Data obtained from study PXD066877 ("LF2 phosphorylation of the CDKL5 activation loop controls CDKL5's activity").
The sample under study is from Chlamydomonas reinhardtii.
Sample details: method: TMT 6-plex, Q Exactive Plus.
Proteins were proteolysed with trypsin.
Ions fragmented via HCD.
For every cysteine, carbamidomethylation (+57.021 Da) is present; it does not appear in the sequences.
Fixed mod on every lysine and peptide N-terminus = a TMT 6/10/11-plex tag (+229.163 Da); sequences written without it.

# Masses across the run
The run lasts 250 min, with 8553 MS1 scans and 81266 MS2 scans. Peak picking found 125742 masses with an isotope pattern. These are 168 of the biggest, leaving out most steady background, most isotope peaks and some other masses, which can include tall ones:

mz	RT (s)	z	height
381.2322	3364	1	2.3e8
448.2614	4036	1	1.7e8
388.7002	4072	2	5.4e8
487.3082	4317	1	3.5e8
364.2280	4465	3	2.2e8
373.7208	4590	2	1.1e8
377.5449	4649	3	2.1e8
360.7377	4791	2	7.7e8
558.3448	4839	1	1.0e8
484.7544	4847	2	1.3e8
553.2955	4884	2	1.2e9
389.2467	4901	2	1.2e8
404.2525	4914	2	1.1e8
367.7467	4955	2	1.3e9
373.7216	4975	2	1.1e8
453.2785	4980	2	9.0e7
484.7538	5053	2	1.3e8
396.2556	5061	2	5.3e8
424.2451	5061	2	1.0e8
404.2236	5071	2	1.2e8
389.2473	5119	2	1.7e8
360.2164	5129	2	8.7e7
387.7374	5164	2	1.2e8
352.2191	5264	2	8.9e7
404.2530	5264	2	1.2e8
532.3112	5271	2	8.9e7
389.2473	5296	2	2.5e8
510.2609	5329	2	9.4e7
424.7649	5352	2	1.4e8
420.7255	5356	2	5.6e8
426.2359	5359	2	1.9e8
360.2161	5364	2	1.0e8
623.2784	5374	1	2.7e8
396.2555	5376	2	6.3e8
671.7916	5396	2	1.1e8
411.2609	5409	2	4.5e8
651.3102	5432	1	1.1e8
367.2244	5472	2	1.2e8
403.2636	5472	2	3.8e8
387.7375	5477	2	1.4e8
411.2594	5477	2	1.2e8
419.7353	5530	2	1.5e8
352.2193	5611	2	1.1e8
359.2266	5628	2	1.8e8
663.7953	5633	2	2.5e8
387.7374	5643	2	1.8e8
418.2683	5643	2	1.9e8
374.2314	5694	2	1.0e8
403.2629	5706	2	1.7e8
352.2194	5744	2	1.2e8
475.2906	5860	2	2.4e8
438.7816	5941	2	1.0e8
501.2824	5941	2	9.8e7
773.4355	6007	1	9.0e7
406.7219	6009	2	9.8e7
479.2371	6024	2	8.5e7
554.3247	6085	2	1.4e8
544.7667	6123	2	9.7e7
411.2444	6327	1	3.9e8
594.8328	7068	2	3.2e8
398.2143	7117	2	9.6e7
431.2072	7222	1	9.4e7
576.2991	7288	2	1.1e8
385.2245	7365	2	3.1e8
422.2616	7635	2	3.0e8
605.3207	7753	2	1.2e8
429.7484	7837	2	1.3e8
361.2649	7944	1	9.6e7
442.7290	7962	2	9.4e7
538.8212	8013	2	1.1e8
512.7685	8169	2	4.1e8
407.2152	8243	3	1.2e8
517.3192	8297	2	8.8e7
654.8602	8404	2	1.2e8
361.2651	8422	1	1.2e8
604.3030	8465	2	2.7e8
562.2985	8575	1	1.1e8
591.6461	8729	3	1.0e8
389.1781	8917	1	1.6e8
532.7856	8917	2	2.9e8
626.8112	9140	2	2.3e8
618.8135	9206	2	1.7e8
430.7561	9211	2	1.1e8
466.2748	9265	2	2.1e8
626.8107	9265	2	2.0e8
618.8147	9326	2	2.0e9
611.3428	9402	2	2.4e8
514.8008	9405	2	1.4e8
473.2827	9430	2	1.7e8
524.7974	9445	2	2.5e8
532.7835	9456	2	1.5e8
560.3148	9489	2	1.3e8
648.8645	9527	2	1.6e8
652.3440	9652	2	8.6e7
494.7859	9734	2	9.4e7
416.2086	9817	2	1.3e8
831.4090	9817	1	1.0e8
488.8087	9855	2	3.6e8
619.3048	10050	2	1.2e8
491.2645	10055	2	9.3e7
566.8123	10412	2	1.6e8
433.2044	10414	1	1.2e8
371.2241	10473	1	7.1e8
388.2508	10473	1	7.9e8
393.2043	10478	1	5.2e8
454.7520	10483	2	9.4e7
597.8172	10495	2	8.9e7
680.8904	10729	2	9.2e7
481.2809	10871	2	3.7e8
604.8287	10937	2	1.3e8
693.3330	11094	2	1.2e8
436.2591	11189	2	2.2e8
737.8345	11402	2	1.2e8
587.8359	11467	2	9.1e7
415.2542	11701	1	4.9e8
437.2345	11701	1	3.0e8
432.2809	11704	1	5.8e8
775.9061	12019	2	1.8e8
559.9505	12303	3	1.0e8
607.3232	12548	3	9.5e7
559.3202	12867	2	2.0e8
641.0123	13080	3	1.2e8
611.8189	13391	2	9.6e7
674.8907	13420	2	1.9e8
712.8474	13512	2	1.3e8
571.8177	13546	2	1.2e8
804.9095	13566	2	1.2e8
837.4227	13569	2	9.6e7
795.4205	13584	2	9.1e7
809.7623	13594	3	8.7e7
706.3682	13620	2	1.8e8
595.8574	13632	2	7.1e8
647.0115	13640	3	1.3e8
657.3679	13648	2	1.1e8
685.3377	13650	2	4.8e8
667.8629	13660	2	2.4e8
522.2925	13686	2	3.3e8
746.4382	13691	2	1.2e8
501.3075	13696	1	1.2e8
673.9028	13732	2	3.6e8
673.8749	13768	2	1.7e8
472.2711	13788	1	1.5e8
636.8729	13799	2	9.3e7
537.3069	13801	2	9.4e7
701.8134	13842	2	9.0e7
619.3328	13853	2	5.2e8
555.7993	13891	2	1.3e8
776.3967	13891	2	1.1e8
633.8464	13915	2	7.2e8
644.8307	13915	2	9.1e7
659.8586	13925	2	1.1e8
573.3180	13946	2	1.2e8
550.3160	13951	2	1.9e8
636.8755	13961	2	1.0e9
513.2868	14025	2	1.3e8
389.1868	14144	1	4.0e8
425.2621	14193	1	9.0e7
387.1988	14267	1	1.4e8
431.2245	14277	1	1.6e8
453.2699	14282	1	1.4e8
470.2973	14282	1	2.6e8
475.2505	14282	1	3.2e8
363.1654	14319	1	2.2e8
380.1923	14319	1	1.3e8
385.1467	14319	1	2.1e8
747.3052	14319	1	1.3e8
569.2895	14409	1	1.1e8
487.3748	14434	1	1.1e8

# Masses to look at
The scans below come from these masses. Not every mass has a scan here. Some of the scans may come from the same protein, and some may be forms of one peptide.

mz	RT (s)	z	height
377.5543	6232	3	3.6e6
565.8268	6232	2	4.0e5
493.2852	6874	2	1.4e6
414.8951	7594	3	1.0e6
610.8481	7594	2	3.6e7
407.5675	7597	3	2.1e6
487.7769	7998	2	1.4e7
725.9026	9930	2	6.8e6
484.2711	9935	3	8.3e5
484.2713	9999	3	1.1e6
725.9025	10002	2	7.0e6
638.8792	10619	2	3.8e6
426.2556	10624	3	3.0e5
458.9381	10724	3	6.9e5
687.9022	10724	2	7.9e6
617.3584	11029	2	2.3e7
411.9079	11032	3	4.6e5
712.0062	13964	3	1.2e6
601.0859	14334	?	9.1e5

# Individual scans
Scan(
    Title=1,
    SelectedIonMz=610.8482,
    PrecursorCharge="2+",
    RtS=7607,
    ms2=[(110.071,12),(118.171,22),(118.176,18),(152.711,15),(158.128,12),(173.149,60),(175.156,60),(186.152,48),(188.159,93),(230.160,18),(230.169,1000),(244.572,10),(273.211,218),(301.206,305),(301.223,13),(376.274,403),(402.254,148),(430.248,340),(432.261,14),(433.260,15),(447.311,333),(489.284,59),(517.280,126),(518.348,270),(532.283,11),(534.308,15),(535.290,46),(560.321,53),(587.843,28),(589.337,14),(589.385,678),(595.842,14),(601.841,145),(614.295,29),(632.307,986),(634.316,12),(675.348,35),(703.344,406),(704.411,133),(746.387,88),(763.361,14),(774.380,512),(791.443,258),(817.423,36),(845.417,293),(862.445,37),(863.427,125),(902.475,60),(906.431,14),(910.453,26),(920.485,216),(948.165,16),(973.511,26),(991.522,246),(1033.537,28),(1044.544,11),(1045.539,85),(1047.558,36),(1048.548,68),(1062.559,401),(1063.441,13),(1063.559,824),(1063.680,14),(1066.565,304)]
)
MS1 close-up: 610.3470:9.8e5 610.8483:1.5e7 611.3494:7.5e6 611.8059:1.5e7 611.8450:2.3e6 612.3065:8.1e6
Matched peaks: y1 +K at 376.274; y2 +A at 447.311; y3 +A at 518.348; y4 +A at 589.385; y5 +D at 704.411; y6 +S at 791.443; y7 +E at 920.485; b1 +A at 301.206; b2 +E at 430.248; b3 +S at 517.280; b4 +D at 632.307; b5 +A at 703.344; b6 +A at 774.380; b7 +A at 845.417; y7-H2O at 902.475; b4-H2O at 614.295; a1 at 273.211; a2 at 402.254; a3 at 489.284; a5 at 675.348; a6 at 746.387; a7 at 817.423; precursor-H2O^2 at 601.841; whole tag at 230.169
Candidate: AESDAAAK (very strong, 99%)

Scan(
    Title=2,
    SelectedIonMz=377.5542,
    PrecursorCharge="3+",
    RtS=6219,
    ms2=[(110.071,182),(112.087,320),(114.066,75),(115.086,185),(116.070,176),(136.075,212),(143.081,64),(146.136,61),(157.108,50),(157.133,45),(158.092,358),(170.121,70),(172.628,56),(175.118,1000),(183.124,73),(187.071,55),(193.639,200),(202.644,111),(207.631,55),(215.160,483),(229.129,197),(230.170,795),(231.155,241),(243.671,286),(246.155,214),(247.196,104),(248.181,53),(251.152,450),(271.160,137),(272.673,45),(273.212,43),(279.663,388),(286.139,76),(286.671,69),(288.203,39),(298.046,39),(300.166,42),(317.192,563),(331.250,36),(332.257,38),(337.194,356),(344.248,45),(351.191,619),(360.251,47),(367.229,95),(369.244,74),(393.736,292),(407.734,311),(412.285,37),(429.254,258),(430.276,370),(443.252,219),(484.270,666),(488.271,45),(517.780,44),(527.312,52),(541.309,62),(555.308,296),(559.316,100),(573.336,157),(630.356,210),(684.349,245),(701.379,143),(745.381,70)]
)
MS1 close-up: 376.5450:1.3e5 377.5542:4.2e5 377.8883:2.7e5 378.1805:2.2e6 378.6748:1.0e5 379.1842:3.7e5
Matched peaks: y1 +R at 175.118; y2 +A at 246.155; y3 +A at 317.192; y4 +L at 430.276; y5 +E at 559.316; y6 +A at 630.356; y7 +D at 745.381; b1^2 +R at 193.639; b2^2 +D at 251.152; b3^2 +A at 286.671; b4 +E at 701.379; b4^2 at 351.191; b5^2 +L at 407.734; b6^2 +A at 443.252; y1-H2O at 157.108; y1-NH3 at 158.092; y2-NH3 at 229.129; y3-NH3 at 300.166; y5-H2O at 541.309; y5-H2O^2 at 271.160; b2-NH3 at 484.270; b3-NH3 at 555.308; b4-NH3 at 684.349; int AA-CO at 115.086; int AA at 143.081; int DA at 187.071; R-NH3 immonium at 112.087; whole tag at 230.170
Candidate: RDAELAAR (very strong, 99%)

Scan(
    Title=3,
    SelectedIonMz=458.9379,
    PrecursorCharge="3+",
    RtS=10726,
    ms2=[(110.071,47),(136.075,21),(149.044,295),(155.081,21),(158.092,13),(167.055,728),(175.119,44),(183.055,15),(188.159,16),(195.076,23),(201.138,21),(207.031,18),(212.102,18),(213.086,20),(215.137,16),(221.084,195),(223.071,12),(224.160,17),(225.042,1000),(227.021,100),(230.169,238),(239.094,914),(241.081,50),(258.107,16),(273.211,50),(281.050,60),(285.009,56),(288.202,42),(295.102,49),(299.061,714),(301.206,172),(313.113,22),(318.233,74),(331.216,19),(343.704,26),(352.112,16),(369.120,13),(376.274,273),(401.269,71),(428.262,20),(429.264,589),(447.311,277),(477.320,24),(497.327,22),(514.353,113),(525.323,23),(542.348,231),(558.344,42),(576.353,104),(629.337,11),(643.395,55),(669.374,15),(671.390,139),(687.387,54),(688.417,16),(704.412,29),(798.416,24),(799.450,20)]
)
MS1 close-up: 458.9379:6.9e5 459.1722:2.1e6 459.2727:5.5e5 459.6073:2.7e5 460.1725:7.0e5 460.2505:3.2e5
Matched peaks: y1 +K at 376.274; y2 +A at 447.311; y2^2 at 224.160; y3 +E at 576.353; y4 +Q at 704.412; b1 +A at 301.206; b2 +Q at 429.264; b3 +L at 542.348; b4 +E at 671.390; b5 +Q at 799.450; y3-H2O at 558.344; y4-NH3 at 687.387; y4-H2O^2 at 343.704; b3-NH3 at 525.323; a1 at 273.211; a2 at 401.269; a3 at 514.353; a4 at 643.395; whole tag at 230.169
Candidate: AQLEQEAK (very strong, 99%)

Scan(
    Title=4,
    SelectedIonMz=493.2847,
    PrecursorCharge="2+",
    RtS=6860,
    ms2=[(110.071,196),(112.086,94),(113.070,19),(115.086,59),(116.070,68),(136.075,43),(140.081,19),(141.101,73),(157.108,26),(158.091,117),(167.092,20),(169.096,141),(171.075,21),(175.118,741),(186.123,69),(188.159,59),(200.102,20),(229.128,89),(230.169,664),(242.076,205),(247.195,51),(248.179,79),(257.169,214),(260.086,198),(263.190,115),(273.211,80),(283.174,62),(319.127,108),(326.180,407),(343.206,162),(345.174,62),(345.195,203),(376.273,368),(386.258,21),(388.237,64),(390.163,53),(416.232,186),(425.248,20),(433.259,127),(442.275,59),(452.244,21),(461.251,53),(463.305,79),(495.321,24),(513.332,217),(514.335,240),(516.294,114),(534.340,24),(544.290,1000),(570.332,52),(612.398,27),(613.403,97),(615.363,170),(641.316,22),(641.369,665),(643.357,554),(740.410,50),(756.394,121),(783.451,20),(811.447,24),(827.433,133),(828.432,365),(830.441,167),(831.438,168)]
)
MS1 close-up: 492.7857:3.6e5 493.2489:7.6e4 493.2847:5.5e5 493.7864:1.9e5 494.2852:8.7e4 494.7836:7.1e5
Matched peaks: y1 +R at 175.118; y3 +PA at 343.206; y4 +V at 442.275; y5 +Q at 570.332; y6 +A at 641.369; b1 +D at 345.195; b2 +A at 416.232; b3 +Q at 544.290; b4 +V at 643.357; b5 +P at 740.410; b6 +A at 811.447; y1-H2O at 157.108; y1-NH3 at 158.091; y2-NH3 at 229.128; y3-NH3 at 326.180; y4-NH3 at 425.248; a2 at 388.237; a3 at 516.294; a4 at 615.363; a6 at 783.451; int PA-CO at 141.101; int PA at 169.096; int AQ at 200.102; R-NH3 immonium at 112.086; whole tag at 230.169
Candidate: DAQVPAR (very strong, 99%)

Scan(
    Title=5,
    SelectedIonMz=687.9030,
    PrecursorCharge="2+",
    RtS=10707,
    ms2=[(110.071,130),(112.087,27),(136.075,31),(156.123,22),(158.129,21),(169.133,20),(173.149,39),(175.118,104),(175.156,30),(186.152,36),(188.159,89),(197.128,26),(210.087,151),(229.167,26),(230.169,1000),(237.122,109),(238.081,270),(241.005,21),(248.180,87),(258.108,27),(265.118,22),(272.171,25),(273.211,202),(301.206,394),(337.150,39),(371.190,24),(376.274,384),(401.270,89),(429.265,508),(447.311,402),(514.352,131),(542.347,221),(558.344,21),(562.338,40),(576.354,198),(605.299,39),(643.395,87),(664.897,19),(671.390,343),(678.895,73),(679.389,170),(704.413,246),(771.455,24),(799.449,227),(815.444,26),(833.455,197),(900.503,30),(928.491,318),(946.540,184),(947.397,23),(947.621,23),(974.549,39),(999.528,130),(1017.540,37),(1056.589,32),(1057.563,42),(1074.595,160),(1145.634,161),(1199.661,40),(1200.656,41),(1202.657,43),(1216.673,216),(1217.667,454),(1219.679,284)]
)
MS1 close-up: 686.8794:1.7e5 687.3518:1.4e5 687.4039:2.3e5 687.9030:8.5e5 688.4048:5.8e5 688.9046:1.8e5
The same neutral mass as scan 3, at another charge and at about the same time. Recurring here: scan 3's b2, b3, b4, b5, y1, y2, y3 and y4.
Matched peaks: y1 +K at 376.274; y2 +A at 447.311; y3 +E at 576.354; y4 +Q at 704.413; y5 +E at 833.455; y6 +L at 946.540; y7 +Q at 1074.595; b1 +A at 301.206; b2 +Q at 429.265; b3 +L at 542.347; b4 +E at 671.390; b5 +Q at 799.449; b6 +E at 928.491; b7 +A at 999.528; y3-H2O at 558.344; y5-H2O at 815.444; y7-H2O at 1056.589; y7-NH3 at 1057.563; a1 at 273.211; a2 at 401.270; a3 at 514.352; a4 at 643.395; a5 at 771.455; precursor-H2O^2 at 678.895; precursor-NH3^2 at 679.389; int EQ at 258.108; int QLE at 371.190; whole tag at 230.169
Candidate: AQLEQEAK (very strong, 99%)

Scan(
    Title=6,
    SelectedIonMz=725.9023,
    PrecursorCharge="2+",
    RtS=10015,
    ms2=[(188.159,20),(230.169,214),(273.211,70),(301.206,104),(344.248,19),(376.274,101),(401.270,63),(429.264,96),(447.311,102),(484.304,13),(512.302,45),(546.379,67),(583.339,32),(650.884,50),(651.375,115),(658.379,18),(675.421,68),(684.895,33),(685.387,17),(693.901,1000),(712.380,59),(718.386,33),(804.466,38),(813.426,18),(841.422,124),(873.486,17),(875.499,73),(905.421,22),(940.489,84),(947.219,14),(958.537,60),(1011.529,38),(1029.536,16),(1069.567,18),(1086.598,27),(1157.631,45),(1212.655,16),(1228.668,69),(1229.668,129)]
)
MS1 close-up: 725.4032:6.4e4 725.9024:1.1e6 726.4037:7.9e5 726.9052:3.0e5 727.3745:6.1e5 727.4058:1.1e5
Matched peaks: y1 +K at 376.274; y2 +A at 447.311; y3 +V at 546.379; y4 +E at 675.421; y5 +E at 804.466; y6 +A at 875.499; b1 +A at 301.206; b2 +Q at 429.264; b6 at 905.421; y7-CH4SO at 958.537; y8-CH4SO at 1086.598; b3-CH4SO at 512.302; b4-CH4SO at 583.339; b5-CH4SO at 712.380; b6-CH4SO at 841.422; b7-CH4SO at 940.489; b8-CH4SO at 1011.529; a1 at 273.211; a2 at 401.270; precursor-CH4SO^2 at 693.901; whole tag at 230.169
Candidate: AQM(ox)AEEVAK (very strong, 99%)

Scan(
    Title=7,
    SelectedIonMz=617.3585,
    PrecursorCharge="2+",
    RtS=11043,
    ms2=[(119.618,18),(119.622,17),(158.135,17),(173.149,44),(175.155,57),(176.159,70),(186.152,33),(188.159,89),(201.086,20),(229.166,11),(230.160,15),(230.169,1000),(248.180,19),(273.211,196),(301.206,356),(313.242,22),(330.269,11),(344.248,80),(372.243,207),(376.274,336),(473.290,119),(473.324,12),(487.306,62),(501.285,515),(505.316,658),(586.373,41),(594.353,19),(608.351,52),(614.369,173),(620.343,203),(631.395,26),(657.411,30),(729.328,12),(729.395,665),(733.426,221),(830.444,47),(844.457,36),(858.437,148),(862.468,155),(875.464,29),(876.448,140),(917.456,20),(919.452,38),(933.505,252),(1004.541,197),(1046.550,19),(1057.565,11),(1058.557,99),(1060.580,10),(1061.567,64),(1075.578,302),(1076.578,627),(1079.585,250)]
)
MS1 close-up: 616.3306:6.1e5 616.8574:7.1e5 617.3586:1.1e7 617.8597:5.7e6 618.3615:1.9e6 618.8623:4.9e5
Matched peaks: y1 +K at 376.274; y2 +E at 505.316; y3 +D at 620.343; y4 +L at 733.426; y5 +E at 862.468; y6 +A at 933.505; b1 +A at 301.206; b2 +A at 372.243; b3 +E at 501.285; b4 +L at 614.369; b5 +D at 729.395; b6 +E at 858.437; y2-H2O at 487.306; y5-H2O at 844.457; a1 at 273.211; a2 at 344.248; a3 at 473.290; a4 at 586.373; a6 at 830.444; precursor-H2O^2 at 608.351; int AE at 201.086; whole tag at 230.169
Candidate: AAELDEK (moderate, 70%); else AAEIDEK (very weak, 30%)

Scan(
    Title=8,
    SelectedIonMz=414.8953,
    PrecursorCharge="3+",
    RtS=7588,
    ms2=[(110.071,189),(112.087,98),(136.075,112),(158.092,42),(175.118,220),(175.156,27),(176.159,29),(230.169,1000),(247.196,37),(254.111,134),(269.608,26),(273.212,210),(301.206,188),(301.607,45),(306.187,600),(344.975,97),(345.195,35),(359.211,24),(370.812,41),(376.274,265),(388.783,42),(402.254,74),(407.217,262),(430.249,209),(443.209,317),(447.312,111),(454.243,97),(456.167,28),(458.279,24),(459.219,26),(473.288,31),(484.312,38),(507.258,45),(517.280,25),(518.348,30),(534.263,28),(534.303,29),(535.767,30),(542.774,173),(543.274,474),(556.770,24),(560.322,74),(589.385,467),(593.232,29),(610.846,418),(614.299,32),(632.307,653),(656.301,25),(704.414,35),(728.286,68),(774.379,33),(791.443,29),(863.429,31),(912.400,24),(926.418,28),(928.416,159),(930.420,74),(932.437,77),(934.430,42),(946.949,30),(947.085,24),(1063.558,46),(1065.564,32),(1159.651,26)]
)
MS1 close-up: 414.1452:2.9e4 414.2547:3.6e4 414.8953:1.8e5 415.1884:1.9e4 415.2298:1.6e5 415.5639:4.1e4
Relative to scan 1, this peptide measures about 21.98 Da heavier. Recurring here: scan 1's b1, b2, b3, y1, y2, y3 and y4.
Matched peaks: y1 +K at 376.274; y2 +A at 447.312; y3 +A at 518.348; y4 +A at 589.385; y6^2 +SD(na) at 407.217; b1 +A at 301.206; b2 +E at 430.249; b3 +S at 517.280; a1 at 273.212; a2 at 402.254; whole tag at 230.169
Candidate: AESDAAAK with a sodium ion in place of a proton (+21.982 Da); the site is not settled (strong, 90%)

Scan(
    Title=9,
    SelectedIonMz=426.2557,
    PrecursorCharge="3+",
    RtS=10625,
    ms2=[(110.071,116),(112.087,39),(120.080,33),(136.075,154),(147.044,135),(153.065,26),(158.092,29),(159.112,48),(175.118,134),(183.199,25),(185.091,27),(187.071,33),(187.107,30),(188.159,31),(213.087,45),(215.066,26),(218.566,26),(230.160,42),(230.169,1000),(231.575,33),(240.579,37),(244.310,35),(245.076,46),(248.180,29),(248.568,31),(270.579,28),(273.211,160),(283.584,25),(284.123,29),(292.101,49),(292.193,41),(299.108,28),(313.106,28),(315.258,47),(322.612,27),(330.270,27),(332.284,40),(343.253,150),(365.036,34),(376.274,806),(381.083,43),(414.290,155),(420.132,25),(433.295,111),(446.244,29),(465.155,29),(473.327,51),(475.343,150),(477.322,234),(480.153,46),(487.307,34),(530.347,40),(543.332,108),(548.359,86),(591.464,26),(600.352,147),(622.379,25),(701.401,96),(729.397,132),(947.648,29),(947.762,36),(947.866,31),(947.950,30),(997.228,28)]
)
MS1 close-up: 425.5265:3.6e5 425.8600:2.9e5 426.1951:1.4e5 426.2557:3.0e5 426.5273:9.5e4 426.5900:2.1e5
Matched peaks: y1 +K at 376.274; y2 +T at 477.322; y3 +A at 548.359; b1 +L at 343.253; b2 +A at 414.290; b3 +E at 543.332; b4 +G at 600.352; b5 +E at 729.397; y2-H2O^2 at 230.160; y3-H2O at 530.347; a1 at 315.258; a5 at 701.401; whole tag at 230.169
Candidate: LAEGEATK (very strong, 99%)

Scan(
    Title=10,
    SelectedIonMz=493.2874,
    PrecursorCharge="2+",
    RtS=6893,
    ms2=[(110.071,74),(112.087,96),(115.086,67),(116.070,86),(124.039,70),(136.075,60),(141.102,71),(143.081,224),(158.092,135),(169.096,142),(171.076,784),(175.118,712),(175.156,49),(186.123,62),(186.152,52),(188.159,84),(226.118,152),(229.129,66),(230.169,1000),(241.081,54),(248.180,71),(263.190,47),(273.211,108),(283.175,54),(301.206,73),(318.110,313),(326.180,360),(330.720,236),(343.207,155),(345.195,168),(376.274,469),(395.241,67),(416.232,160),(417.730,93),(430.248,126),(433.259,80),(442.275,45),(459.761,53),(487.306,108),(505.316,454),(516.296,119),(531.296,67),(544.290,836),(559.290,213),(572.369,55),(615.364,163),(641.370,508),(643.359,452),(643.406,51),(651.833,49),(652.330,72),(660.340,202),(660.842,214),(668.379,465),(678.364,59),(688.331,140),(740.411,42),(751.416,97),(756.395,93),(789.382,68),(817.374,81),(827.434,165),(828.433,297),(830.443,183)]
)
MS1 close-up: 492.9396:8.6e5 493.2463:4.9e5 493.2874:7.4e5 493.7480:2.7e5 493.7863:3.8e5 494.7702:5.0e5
The same precursor as scan 4. Recurring here: that scan's b2, b3, b4, b5, y1, y3, y4 and y6.
Matched peaks: y1 +R at 175.118; y3 +PA at 343.207; y4 +V at 442.275; y6 +AQ at 641.370; b1 +D at 345.195; b2 +A at 416.232; b3 +Q at 544.290; b4 +V at 643.359; b5 +P at 740.411; y1-NH3 at 158.092; y2-NH3 at 229.129; y3-NH3 at 326.180; a3 at 516.296; a4 at 615.364; R-NH3 immonium at 112.087; whole tag at 230.169
Candidate: DAQVPAR (very strong, 99%)

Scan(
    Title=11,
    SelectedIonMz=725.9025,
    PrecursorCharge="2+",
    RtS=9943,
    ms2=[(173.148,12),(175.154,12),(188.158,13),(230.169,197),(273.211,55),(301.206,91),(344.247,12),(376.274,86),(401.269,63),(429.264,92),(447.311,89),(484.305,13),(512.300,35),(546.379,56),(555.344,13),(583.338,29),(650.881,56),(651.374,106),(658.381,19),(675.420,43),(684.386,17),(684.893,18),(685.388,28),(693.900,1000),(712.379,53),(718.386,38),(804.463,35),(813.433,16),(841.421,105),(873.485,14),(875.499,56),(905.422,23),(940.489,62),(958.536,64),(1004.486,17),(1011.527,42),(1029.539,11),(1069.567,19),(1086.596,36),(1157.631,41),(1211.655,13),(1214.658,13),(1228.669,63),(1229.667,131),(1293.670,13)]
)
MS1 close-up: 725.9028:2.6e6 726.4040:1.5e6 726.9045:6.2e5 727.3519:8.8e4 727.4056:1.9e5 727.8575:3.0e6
Same precursor as scan 6. Recurring here: that scan's b2, b6, y1, y2, y3, y4, y5 and y6.
Matched peaks: y1 +K at 376.274; y2 +A at 447.311; y3 +V at 546.379; y4 +E at 675.420; y5 +E at 804.463; y6 +A at 875.499; b1 +A at 301.206; b2 +Q at 429.264; b6 at 905.422; b7 +V at 1004.486; y7-CH4SO at 958.536; y8-CH4SO at 1086.596; b3-CH4SO at 512.300; b4-CH4SO at 583.338; b5-CH4SO at 712.379; b6-CH4SO at 841.421; b7-CH4SO at 940.489; b8-CH4SO at 1011.527; a1 at 273.211; a2 at 401.269; precursor-CH4SO^2 at 693.900; whole tag at 230.169
Candidate: AQM(ox)AEEVAK (very strong, 99%)

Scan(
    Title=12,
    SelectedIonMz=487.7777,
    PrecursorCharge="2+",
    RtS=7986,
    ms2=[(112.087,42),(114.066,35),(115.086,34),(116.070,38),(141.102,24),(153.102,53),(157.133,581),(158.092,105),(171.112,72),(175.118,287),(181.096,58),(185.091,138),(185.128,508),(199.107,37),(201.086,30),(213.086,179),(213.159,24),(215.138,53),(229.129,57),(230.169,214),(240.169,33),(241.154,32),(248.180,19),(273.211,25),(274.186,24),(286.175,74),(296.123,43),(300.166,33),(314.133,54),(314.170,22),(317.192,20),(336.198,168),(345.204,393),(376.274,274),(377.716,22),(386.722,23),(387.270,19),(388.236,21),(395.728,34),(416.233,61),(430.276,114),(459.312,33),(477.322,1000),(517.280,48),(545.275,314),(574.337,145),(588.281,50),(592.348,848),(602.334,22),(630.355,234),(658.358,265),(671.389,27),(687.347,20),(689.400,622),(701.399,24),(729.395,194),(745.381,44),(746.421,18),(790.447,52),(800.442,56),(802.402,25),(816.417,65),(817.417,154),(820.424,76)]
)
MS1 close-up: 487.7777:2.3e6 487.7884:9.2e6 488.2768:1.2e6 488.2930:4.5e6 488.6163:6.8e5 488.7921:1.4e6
Against scan 2, this peptide measures about 156.10 Da lighter. Shared peaks include scan 2's y1, y3, y4 and y6. Moved by the same mass: scan 2's b4 to 545.275 (b3 here).
Matched peaks: y1 +R at 175.118; y3 +AA at 317.192; y4 +L at 430.276; y6 +AE at 630.355; b2 +DA at 416.233; b3 +E at 545.275; b4 +L at 658.358; b5 +A at 729.395; y1-NH3 at 158.092; y2-NH3 at 229.129; y3-NH3 at 300.166; a2 at 388.236; a3 at 517.280; a5 at 701.399; int AEL at 314.170; R-NH3 immonium at 112.087; whole tag at 230.169
Candidate: DAELAAR (very strong, 98%)

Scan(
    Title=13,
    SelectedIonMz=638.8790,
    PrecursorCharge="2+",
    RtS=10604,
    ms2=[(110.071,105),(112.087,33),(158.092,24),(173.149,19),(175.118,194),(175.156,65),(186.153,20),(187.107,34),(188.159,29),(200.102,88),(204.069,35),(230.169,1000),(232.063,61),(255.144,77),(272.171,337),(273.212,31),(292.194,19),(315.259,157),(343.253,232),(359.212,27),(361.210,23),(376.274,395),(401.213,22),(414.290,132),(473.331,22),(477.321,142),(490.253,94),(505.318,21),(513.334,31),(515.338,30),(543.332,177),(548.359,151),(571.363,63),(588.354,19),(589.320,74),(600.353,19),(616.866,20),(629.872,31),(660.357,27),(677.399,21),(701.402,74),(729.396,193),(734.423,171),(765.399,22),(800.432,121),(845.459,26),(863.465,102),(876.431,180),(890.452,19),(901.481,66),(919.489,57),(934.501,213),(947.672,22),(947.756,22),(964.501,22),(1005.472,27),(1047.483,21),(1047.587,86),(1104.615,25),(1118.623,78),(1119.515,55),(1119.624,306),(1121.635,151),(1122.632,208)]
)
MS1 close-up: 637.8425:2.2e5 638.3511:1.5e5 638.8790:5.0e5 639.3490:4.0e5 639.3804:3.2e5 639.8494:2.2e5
The same neutral mass as scan 9, in a different charge state and at about the same time. Shared peaks include that scan's b1, b2, b3, b4, b5, y1, y2 and y3.
Matched peaks: y1 +K at 376.274; y2 +T at 477.321; y3 +A at 548.359; y4 +E at 677.399; y5 +G at 734.423; y6 +E at 863.465; y7 +A at 934.501; b1 +L at 343.253; b2 +A at 414.290; b3 +E at 543.332; b4 +G at 600.353; b5 +E at 729.396; b6 +A at 800.432; b7 +T at 901.481; y6-H2O at 845.459; a1 at 315.259; a3 at 515.338; a5 at 701.402; precursor-H2O^2 at 629.872; whole tag at 230.169
Candidate: LAEGEATK (very strong, 99%)

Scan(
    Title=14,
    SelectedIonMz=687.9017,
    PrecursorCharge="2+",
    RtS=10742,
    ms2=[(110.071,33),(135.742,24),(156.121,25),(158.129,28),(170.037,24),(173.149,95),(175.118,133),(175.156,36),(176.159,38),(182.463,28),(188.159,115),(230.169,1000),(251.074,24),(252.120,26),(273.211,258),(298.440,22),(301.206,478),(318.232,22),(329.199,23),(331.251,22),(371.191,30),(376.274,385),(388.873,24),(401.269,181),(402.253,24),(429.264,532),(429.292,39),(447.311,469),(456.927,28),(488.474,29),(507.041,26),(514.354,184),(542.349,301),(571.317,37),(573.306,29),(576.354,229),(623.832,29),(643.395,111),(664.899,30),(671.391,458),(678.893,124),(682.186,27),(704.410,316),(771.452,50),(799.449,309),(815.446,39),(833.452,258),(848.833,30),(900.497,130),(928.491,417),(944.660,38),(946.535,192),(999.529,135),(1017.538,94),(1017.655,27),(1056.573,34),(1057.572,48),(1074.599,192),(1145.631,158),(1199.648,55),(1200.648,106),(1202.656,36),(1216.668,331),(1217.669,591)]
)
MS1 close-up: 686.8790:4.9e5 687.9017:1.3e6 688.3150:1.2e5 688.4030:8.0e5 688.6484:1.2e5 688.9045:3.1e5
The same precursor as scan 5. Shared peaks include scan 5's b7, y1, y2, y3, y4, y5, y6 and y7.
Matched peaks: y1 +K at 376.274; y2 +A at 447.311; y3 +E at 576.354; y4 +Q at 704.410; y5 +E at 833.452; y6 +L at 946.535; y7 +Q at 1074.599; b1 +A at 301.206; b2 +Q at 429.264; b3 +L at 542.349; b4 +E at 671.391; b5 +Q at 799.449; b6 +E at 928.491; b7 +A at 999.529; y5-H2O at 815.446; y7-NH3 at 1057.572; a1 at 273.211; a2 at 401.269; a3 at 514.354; a4 at 643.395; a5 at 771.452; a6 at 900.497; precursor-H2O^2 at 678.893; int QLE at 371.191; whole tag at 230.169
Candidate: AQLEQEAK (very strong, 99%)

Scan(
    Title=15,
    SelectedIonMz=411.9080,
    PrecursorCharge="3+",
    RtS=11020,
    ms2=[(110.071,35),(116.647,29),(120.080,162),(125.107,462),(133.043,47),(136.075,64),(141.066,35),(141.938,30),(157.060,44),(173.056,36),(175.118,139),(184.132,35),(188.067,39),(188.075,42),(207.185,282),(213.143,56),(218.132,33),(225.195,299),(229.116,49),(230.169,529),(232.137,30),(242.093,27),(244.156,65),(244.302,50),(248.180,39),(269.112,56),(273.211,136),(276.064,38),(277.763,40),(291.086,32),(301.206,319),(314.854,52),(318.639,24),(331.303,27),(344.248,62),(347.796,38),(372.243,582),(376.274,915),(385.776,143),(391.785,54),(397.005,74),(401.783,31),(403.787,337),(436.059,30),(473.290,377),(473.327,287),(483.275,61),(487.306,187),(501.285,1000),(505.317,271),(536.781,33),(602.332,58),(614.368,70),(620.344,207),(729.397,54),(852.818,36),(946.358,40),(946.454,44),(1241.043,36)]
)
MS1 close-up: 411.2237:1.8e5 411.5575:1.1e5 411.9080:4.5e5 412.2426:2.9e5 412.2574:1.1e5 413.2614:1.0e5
Matched peaks: y1 +K at 376.274; y2 +E at 505.317; y3 +D at 620.344; b1 +A at 301.206; b2 +A at 372.243; b3 +E at 501.285; b4 +L at 614.368; b5 +D at 729.397; y2-H2O at 487.306; y2-H2O^2 at 244.156; y3-H2O at 602.332; b3-H2O at 483.275; a1 at 273.211; a2 at 344.248; a3 at 473.290; int LD at 229.116; whole tag at 230.169
Candidate: AAELDEK (moderate, 65%); else AAEIDEK (very weak, 30%)

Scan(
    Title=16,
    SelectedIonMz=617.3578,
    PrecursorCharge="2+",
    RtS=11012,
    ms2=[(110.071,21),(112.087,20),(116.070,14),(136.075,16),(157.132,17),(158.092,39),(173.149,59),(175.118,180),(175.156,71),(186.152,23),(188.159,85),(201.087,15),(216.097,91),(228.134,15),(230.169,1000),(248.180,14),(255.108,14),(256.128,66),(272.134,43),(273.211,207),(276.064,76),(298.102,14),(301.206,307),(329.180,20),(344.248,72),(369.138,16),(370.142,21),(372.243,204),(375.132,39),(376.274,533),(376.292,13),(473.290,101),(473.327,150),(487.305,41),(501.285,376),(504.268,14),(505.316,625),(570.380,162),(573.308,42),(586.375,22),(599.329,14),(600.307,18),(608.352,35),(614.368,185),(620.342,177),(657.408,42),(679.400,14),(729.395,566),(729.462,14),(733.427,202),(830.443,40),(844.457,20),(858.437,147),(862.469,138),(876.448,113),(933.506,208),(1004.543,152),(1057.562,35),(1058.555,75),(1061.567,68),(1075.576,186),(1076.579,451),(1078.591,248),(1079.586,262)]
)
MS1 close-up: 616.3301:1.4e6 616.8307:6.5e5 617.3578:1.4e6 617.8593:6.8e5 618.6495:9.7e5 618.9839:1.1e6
Matched peaks: y1 +K at 376.274; y2 +E at 505.316; y3 +D at 620.342; y4 +L at 733.427; y5 +E at 862.469; y6 +A at 933.506; b1 +A at 301.206; b2 +A at 372.243; b3 +E at 501.285; b4 +L at 614.368; b5 +D at 729.395; b6 +E at 858.437; y2-H2O at 487.305; y5-H2O at 844.457; a1 at 273.211; a2 at 344.248; a3 at 473.290; a4 at 586.375; a6 at 830.443; precursor-H2O^2 at 608.352; int AE at 201.087; whole tag at 230.169
Candidate: AAELDEK (moderate, 70%); else AAEIDEK (very weak, 30%)

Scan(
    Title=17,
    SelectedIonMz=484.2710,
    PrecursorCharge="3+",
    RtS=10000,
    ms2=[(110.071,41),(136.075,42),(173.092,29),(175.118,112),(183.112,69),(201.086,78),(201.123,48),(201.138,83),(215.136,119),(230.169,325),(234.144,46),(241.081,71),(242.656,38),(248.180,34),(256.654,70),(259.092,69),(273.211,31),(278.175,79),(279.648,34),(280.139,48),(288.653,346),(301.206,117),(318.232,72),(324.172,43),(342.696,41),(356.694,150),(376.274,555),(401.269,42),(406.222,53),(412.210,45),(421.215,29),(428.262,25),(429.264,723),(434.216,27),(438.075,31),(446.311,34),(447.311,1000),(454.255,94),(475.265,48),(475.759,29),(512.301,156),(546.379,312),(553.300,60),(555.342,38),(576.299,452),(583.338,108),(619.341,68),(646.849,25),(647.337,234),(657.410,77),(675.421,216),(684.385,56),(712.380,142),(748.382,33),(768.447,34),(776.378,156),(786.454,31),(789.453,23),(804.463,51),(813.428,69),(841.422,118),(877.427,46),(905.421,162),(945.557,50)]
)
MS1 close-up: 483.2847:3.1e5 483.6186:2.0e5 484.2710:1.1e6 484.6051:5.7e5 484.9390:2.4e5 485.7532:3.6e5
The same neutral mass as scan 11, at another charge. The peaks in common include that scan's b1, b2, b6, y1, y2, y3, y4 and y5.
Matched peaks: y1 +K at 376.274; y2 +A at 447.311; y3 +V at 546.379; y4 +E at 675.421; y5 +E at 804.463; b1 +A at 301.206; b2 +Q at 429.264; b3 +M(ox) at 576.299; b4 +A at 647.337; b5 +E at 776.378; b6 +E at 905.421; y4-H2O at 657.410; y5-H2O at 786.454; b3-CH4SO at 512.301; b4-CH4SO at 583.338; b5-CH4SO at 712.380; b6-CH4SO at 841.422; a1 at 273.211; a2 at 401.269; a4 at 619.341; a5 at 748.382; a6 at 877.427; int AE-CO at 173.092; int AE at 201.086; int EE-H2O at 241.081; int EE at 259.092; whole tag at 230.169
Candidate: AQM(ox)AEEVAK (very strong, 99%)

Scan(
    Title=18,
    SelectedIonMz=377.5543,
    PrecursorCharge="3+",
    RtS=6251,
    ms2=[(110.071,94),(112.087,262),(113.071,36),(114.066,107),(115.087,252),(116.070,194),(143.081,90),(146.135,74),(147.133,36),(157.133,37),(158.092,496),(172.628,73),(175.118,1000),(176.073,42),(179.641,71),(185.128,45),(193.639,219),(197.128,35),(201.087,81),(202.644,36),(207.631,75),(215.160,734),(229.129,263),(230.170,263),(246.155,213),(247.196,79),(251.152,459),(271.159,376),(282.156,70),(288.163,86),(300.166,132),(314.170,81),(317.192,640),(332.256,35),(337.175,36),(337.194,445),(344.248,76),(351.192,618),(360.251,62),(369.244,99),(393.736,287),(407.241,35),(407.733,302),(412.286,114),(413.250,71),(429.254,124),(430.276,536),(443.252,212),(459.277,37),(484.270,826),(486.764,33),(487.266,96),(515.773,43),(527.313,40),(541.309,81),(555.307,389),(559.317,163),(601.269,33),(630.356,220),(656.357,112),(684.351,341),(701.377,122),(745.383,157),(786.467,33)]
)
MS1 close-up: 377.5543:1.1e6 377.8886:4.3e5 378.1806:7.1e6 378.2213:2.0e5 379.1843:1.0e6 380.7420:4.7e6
Same precursor as scan 2. The peaks in common include scan 2's b6^2, y1, y2, y3, y4, y5, y6 and y7.
Matched peaks: y1 +R at 175.118; y2 +A at 246.155; y3 +A at 317.192; y4 +L at 430.276; y5 +E at 559.317; y6 +A at 630.356; y7 +D at 745.383; b1^2 +R at 193.639; b2^2 +D at 251.152; b4 +AE at 701.377; b4^2 at 351.192; b5^2 +L at 407.733; b6^2 +A at 443.252; y1-NH3 at 158.092; y2-NH3 at 229.129; y3-NH3 at 300.166; y4-NH3 at 413.250; y5-H2O at 541.309; y5-H2O^2 at 271.159; b2-NH3 at 484.270; b3-NH3 at 555.307; b4-NH3 at 684.351; int AA-CO at 115.087; int AA at 143.081; int LA-CO at 157.133; int LA at 185.128; int AE at 201.087; int AEL at 314.170; R-NH3 immonium at 112.087; whole tag at 230.170
Candidate: RDAELAAR (very strong, 99%)

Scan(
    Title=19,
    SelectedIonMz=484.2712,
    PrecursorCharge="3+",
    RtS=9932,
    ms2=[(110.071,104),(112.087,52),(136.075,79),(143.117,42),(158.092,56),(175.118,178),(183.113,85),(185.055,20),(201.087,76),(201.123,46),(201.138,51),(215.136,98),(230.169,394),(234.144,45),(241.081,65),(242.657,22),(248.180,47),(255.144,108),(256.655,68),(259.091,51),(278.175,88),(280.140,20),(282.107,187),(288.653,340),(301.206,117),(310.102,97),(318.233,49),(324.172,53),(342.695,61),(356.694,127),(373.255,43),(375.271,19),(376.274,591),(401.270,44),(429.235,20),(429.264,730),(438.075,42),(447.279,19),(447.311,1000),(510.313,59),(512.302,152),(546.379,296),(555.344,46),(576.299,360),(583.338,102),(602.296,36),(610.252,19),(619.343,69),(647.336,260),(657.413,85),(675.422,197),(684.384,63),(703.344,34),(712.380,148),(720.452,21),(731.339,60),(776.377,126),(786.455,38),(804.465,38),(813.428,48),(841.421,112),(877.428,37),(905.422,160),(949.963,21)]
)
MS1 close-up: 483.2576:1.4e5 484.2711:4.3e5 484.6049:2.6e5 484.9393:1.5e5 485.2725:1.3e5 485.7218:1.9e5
The same precursor as scan 17. Shared peaks include that scan's b4, b5, b6, y1, y2, y3, y4 and y5.
Matched peaks: y1 +K at 376.274; y2 +A at 447.311; y3 +V at 546.379; y4 +E at 675.422; y5 +E at 804.465; b1 +A at 301.206; b2 +Q at 429.264; b3 +M(ox) at 576.299; b4 +A at 647.336; b5 +E at 776.377; b6 +E at 905.422; y4-H2O at 657.413; y5-H2O at 786.455; b3-CH4SO at 512.302; b4-CH4SO at 583.338; b5-CH4SO at 712.380; b6-CH4SO at 841.421; a2 at 401.270; a4 at 619.343; a6 at 877.428; int AE at 201.087; int EE-H2O at 241.081; int EE at 259.091; whole tag at 230.169
Candidate: AQM(ox)AEEVAK (very strong, 99%)
Probably co-isolated: EEGGEPLHVVR (3+), giving y1 at 175.118; y3 at 373.255; y4 at 510.313; b4 at 602.296; y6 at 720.452; b5 at 731.339

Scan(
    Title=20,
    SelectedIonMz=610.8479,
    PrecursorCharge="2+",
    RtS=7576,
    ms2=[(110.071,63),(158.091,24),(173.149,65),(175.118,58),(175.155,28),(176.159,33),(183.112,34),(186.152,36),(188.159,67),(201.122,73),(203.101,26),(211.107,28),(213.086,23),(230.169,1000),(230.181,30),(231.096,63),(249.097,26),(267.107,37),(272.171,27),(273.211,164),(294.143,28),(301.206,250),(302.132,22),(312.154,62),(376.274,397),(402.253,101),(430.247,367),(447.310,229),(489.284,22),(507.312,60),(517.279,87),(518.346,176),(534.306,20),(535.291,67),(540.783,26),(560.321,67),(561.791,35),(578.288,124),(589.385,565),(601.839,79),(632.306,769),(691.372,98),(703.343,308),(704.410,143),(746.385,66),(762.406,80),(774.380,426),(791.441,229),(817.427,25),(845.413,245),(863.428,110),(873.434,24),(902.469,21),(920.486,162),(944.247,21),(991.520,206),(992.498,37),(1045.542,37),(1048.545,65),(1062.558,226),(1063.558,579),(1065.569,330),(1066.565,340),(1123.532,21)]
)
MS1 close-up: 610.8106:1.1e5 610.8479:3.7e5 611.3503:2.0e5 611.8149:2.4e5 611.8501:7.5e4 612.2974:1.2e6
Same precursor as scan 1. Shared peaks include that scan's b7, y1, y2, y3, y4, y5, y6 and y7.
Matched peaks: y1 +K at 376.274; y2 +A at 447.310; y3 +A at 518.346; y4 +A at 589.385; y5 +D at 704.410; y6 +S at 791.441; y7 +E at 920.486; b1 +A at 301.206; b2 +E at 430.247; b3 +S at 517.279; b4 +D at 632.306; b5 +A at 703.343; b6 +A at 774.380; b7 +A at 845.413; y7-H2O at 902.469; a1 at 273.211; a2 at 402.253; a3 at 489.284; a6 at 746.385; precursor-H2O^2 at 601.839; whole tag at 230.169
Candidate: AESDAAAK (very strong, 99%)

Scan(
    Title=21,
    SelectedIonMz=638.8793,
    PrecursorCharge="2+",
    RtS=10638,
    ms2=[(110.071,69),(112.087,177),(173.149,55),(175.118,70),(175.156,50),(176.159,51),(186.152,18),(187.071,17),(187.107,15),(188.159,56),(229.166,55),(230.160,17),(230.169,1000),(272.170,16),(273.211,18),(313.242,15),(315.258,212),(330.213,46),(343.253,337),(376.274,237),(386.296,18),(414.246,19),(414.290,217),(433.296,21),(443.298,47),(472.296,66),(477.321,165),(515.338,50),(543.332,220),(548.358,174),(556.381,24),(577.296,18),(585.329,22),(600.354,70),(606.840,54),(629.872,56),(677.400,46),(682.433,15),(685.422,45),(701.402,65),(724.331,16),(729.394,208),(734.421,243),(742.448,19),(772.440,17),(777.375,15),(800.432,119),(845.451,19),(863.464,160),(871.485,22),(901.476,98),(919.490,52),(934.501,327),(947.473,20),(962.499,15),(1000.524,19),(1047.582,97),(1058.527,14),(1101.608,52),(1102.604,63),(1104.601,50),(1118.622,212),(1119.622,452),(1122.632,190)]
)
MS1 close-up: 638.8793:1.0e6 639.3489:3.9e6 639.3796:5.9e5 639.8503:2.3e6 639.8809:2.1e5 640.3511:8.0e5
Same precursor as scan 13. Shared peaks include scan 13's b7, y1, y2, y3, y4, y5, y6 and y7.
Matched peaks: y1 +K at 376.274; y2 +T at 477.321; y3 +A at 548.358; y4 +E at 677.400; y5 +G at 734.421; y6 +E at 863.464; y7 +A at 934.501; b1 +L at 343.253; b2 +A at 414.290; b3 +E at 543.332; b4 +G at 600.354; b5 +E at 729.394; b6 +A at 800.432; b7 +T at 901.476; y6-H2O at 845.451; a1 at 315.258; a2 at 386.296; a3 at 515.338; a5 at 701.402; a6 at 772.440; precursor-H2O^2 at 629.872; int EG at 187.071; whole tag at 230.169
Candidate: LAEGEATK (very strong, 99%)

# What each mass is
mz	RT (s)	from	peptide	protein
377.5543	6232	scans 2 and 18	RDAELAAR	CFAP53
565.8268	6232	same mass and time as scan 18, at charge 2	RDAELAAR	CFAP53
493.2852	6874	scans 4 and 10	DAQVPAR	Uncharacterized protein (A0A2K3DVQ4)
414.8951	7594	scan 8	AESDAAAK plus a sodium ion in place of a proton (+21.982 Da), site not determined	CFAP53
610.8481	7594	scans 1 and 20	AESDAAAK	CFAP53
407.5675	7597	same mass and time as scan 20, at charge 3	AESDAAAK	CFAP53
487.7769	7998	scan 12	DAELAAR	CFAP53
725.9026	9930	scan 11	AQM(ox)AEEVAK	CFAP53
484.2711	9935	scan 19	AQM(ox)AEEVAK	CFAP53
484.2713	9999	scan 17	AQM(ox)AEEVAK	CFAP53
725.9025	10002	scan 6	AQM(ox)AEEVAK	CFAP53
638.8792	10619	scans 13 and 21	LAEGEATK	CFAP53
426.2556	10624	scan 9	LAEGEATK	CFAP53
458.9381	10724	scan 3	AQLEQEAK	CFAP53
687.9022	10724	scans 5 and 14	AQLEQEAK	CFAP53
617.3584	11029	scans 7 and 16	AAELDEK (I or L uncertain)	CFAP53
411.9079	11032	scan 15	AAELDEK (I or L uncertain)	CFAP53
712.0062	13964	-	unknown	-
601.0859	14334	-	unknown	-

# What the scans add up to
- Scans 1, 2, 3, 5, 6, 7, 8, 9, 11, 12, 13, 14, 15, 16, 17, 18, 19, 20 and 21: 7 peptides of Cilia- and flagella-associated protein 53 (CFAP53, A8IRJ7). These scans cover residues 342-357, 395-411 and 438-452 of its 482 residues.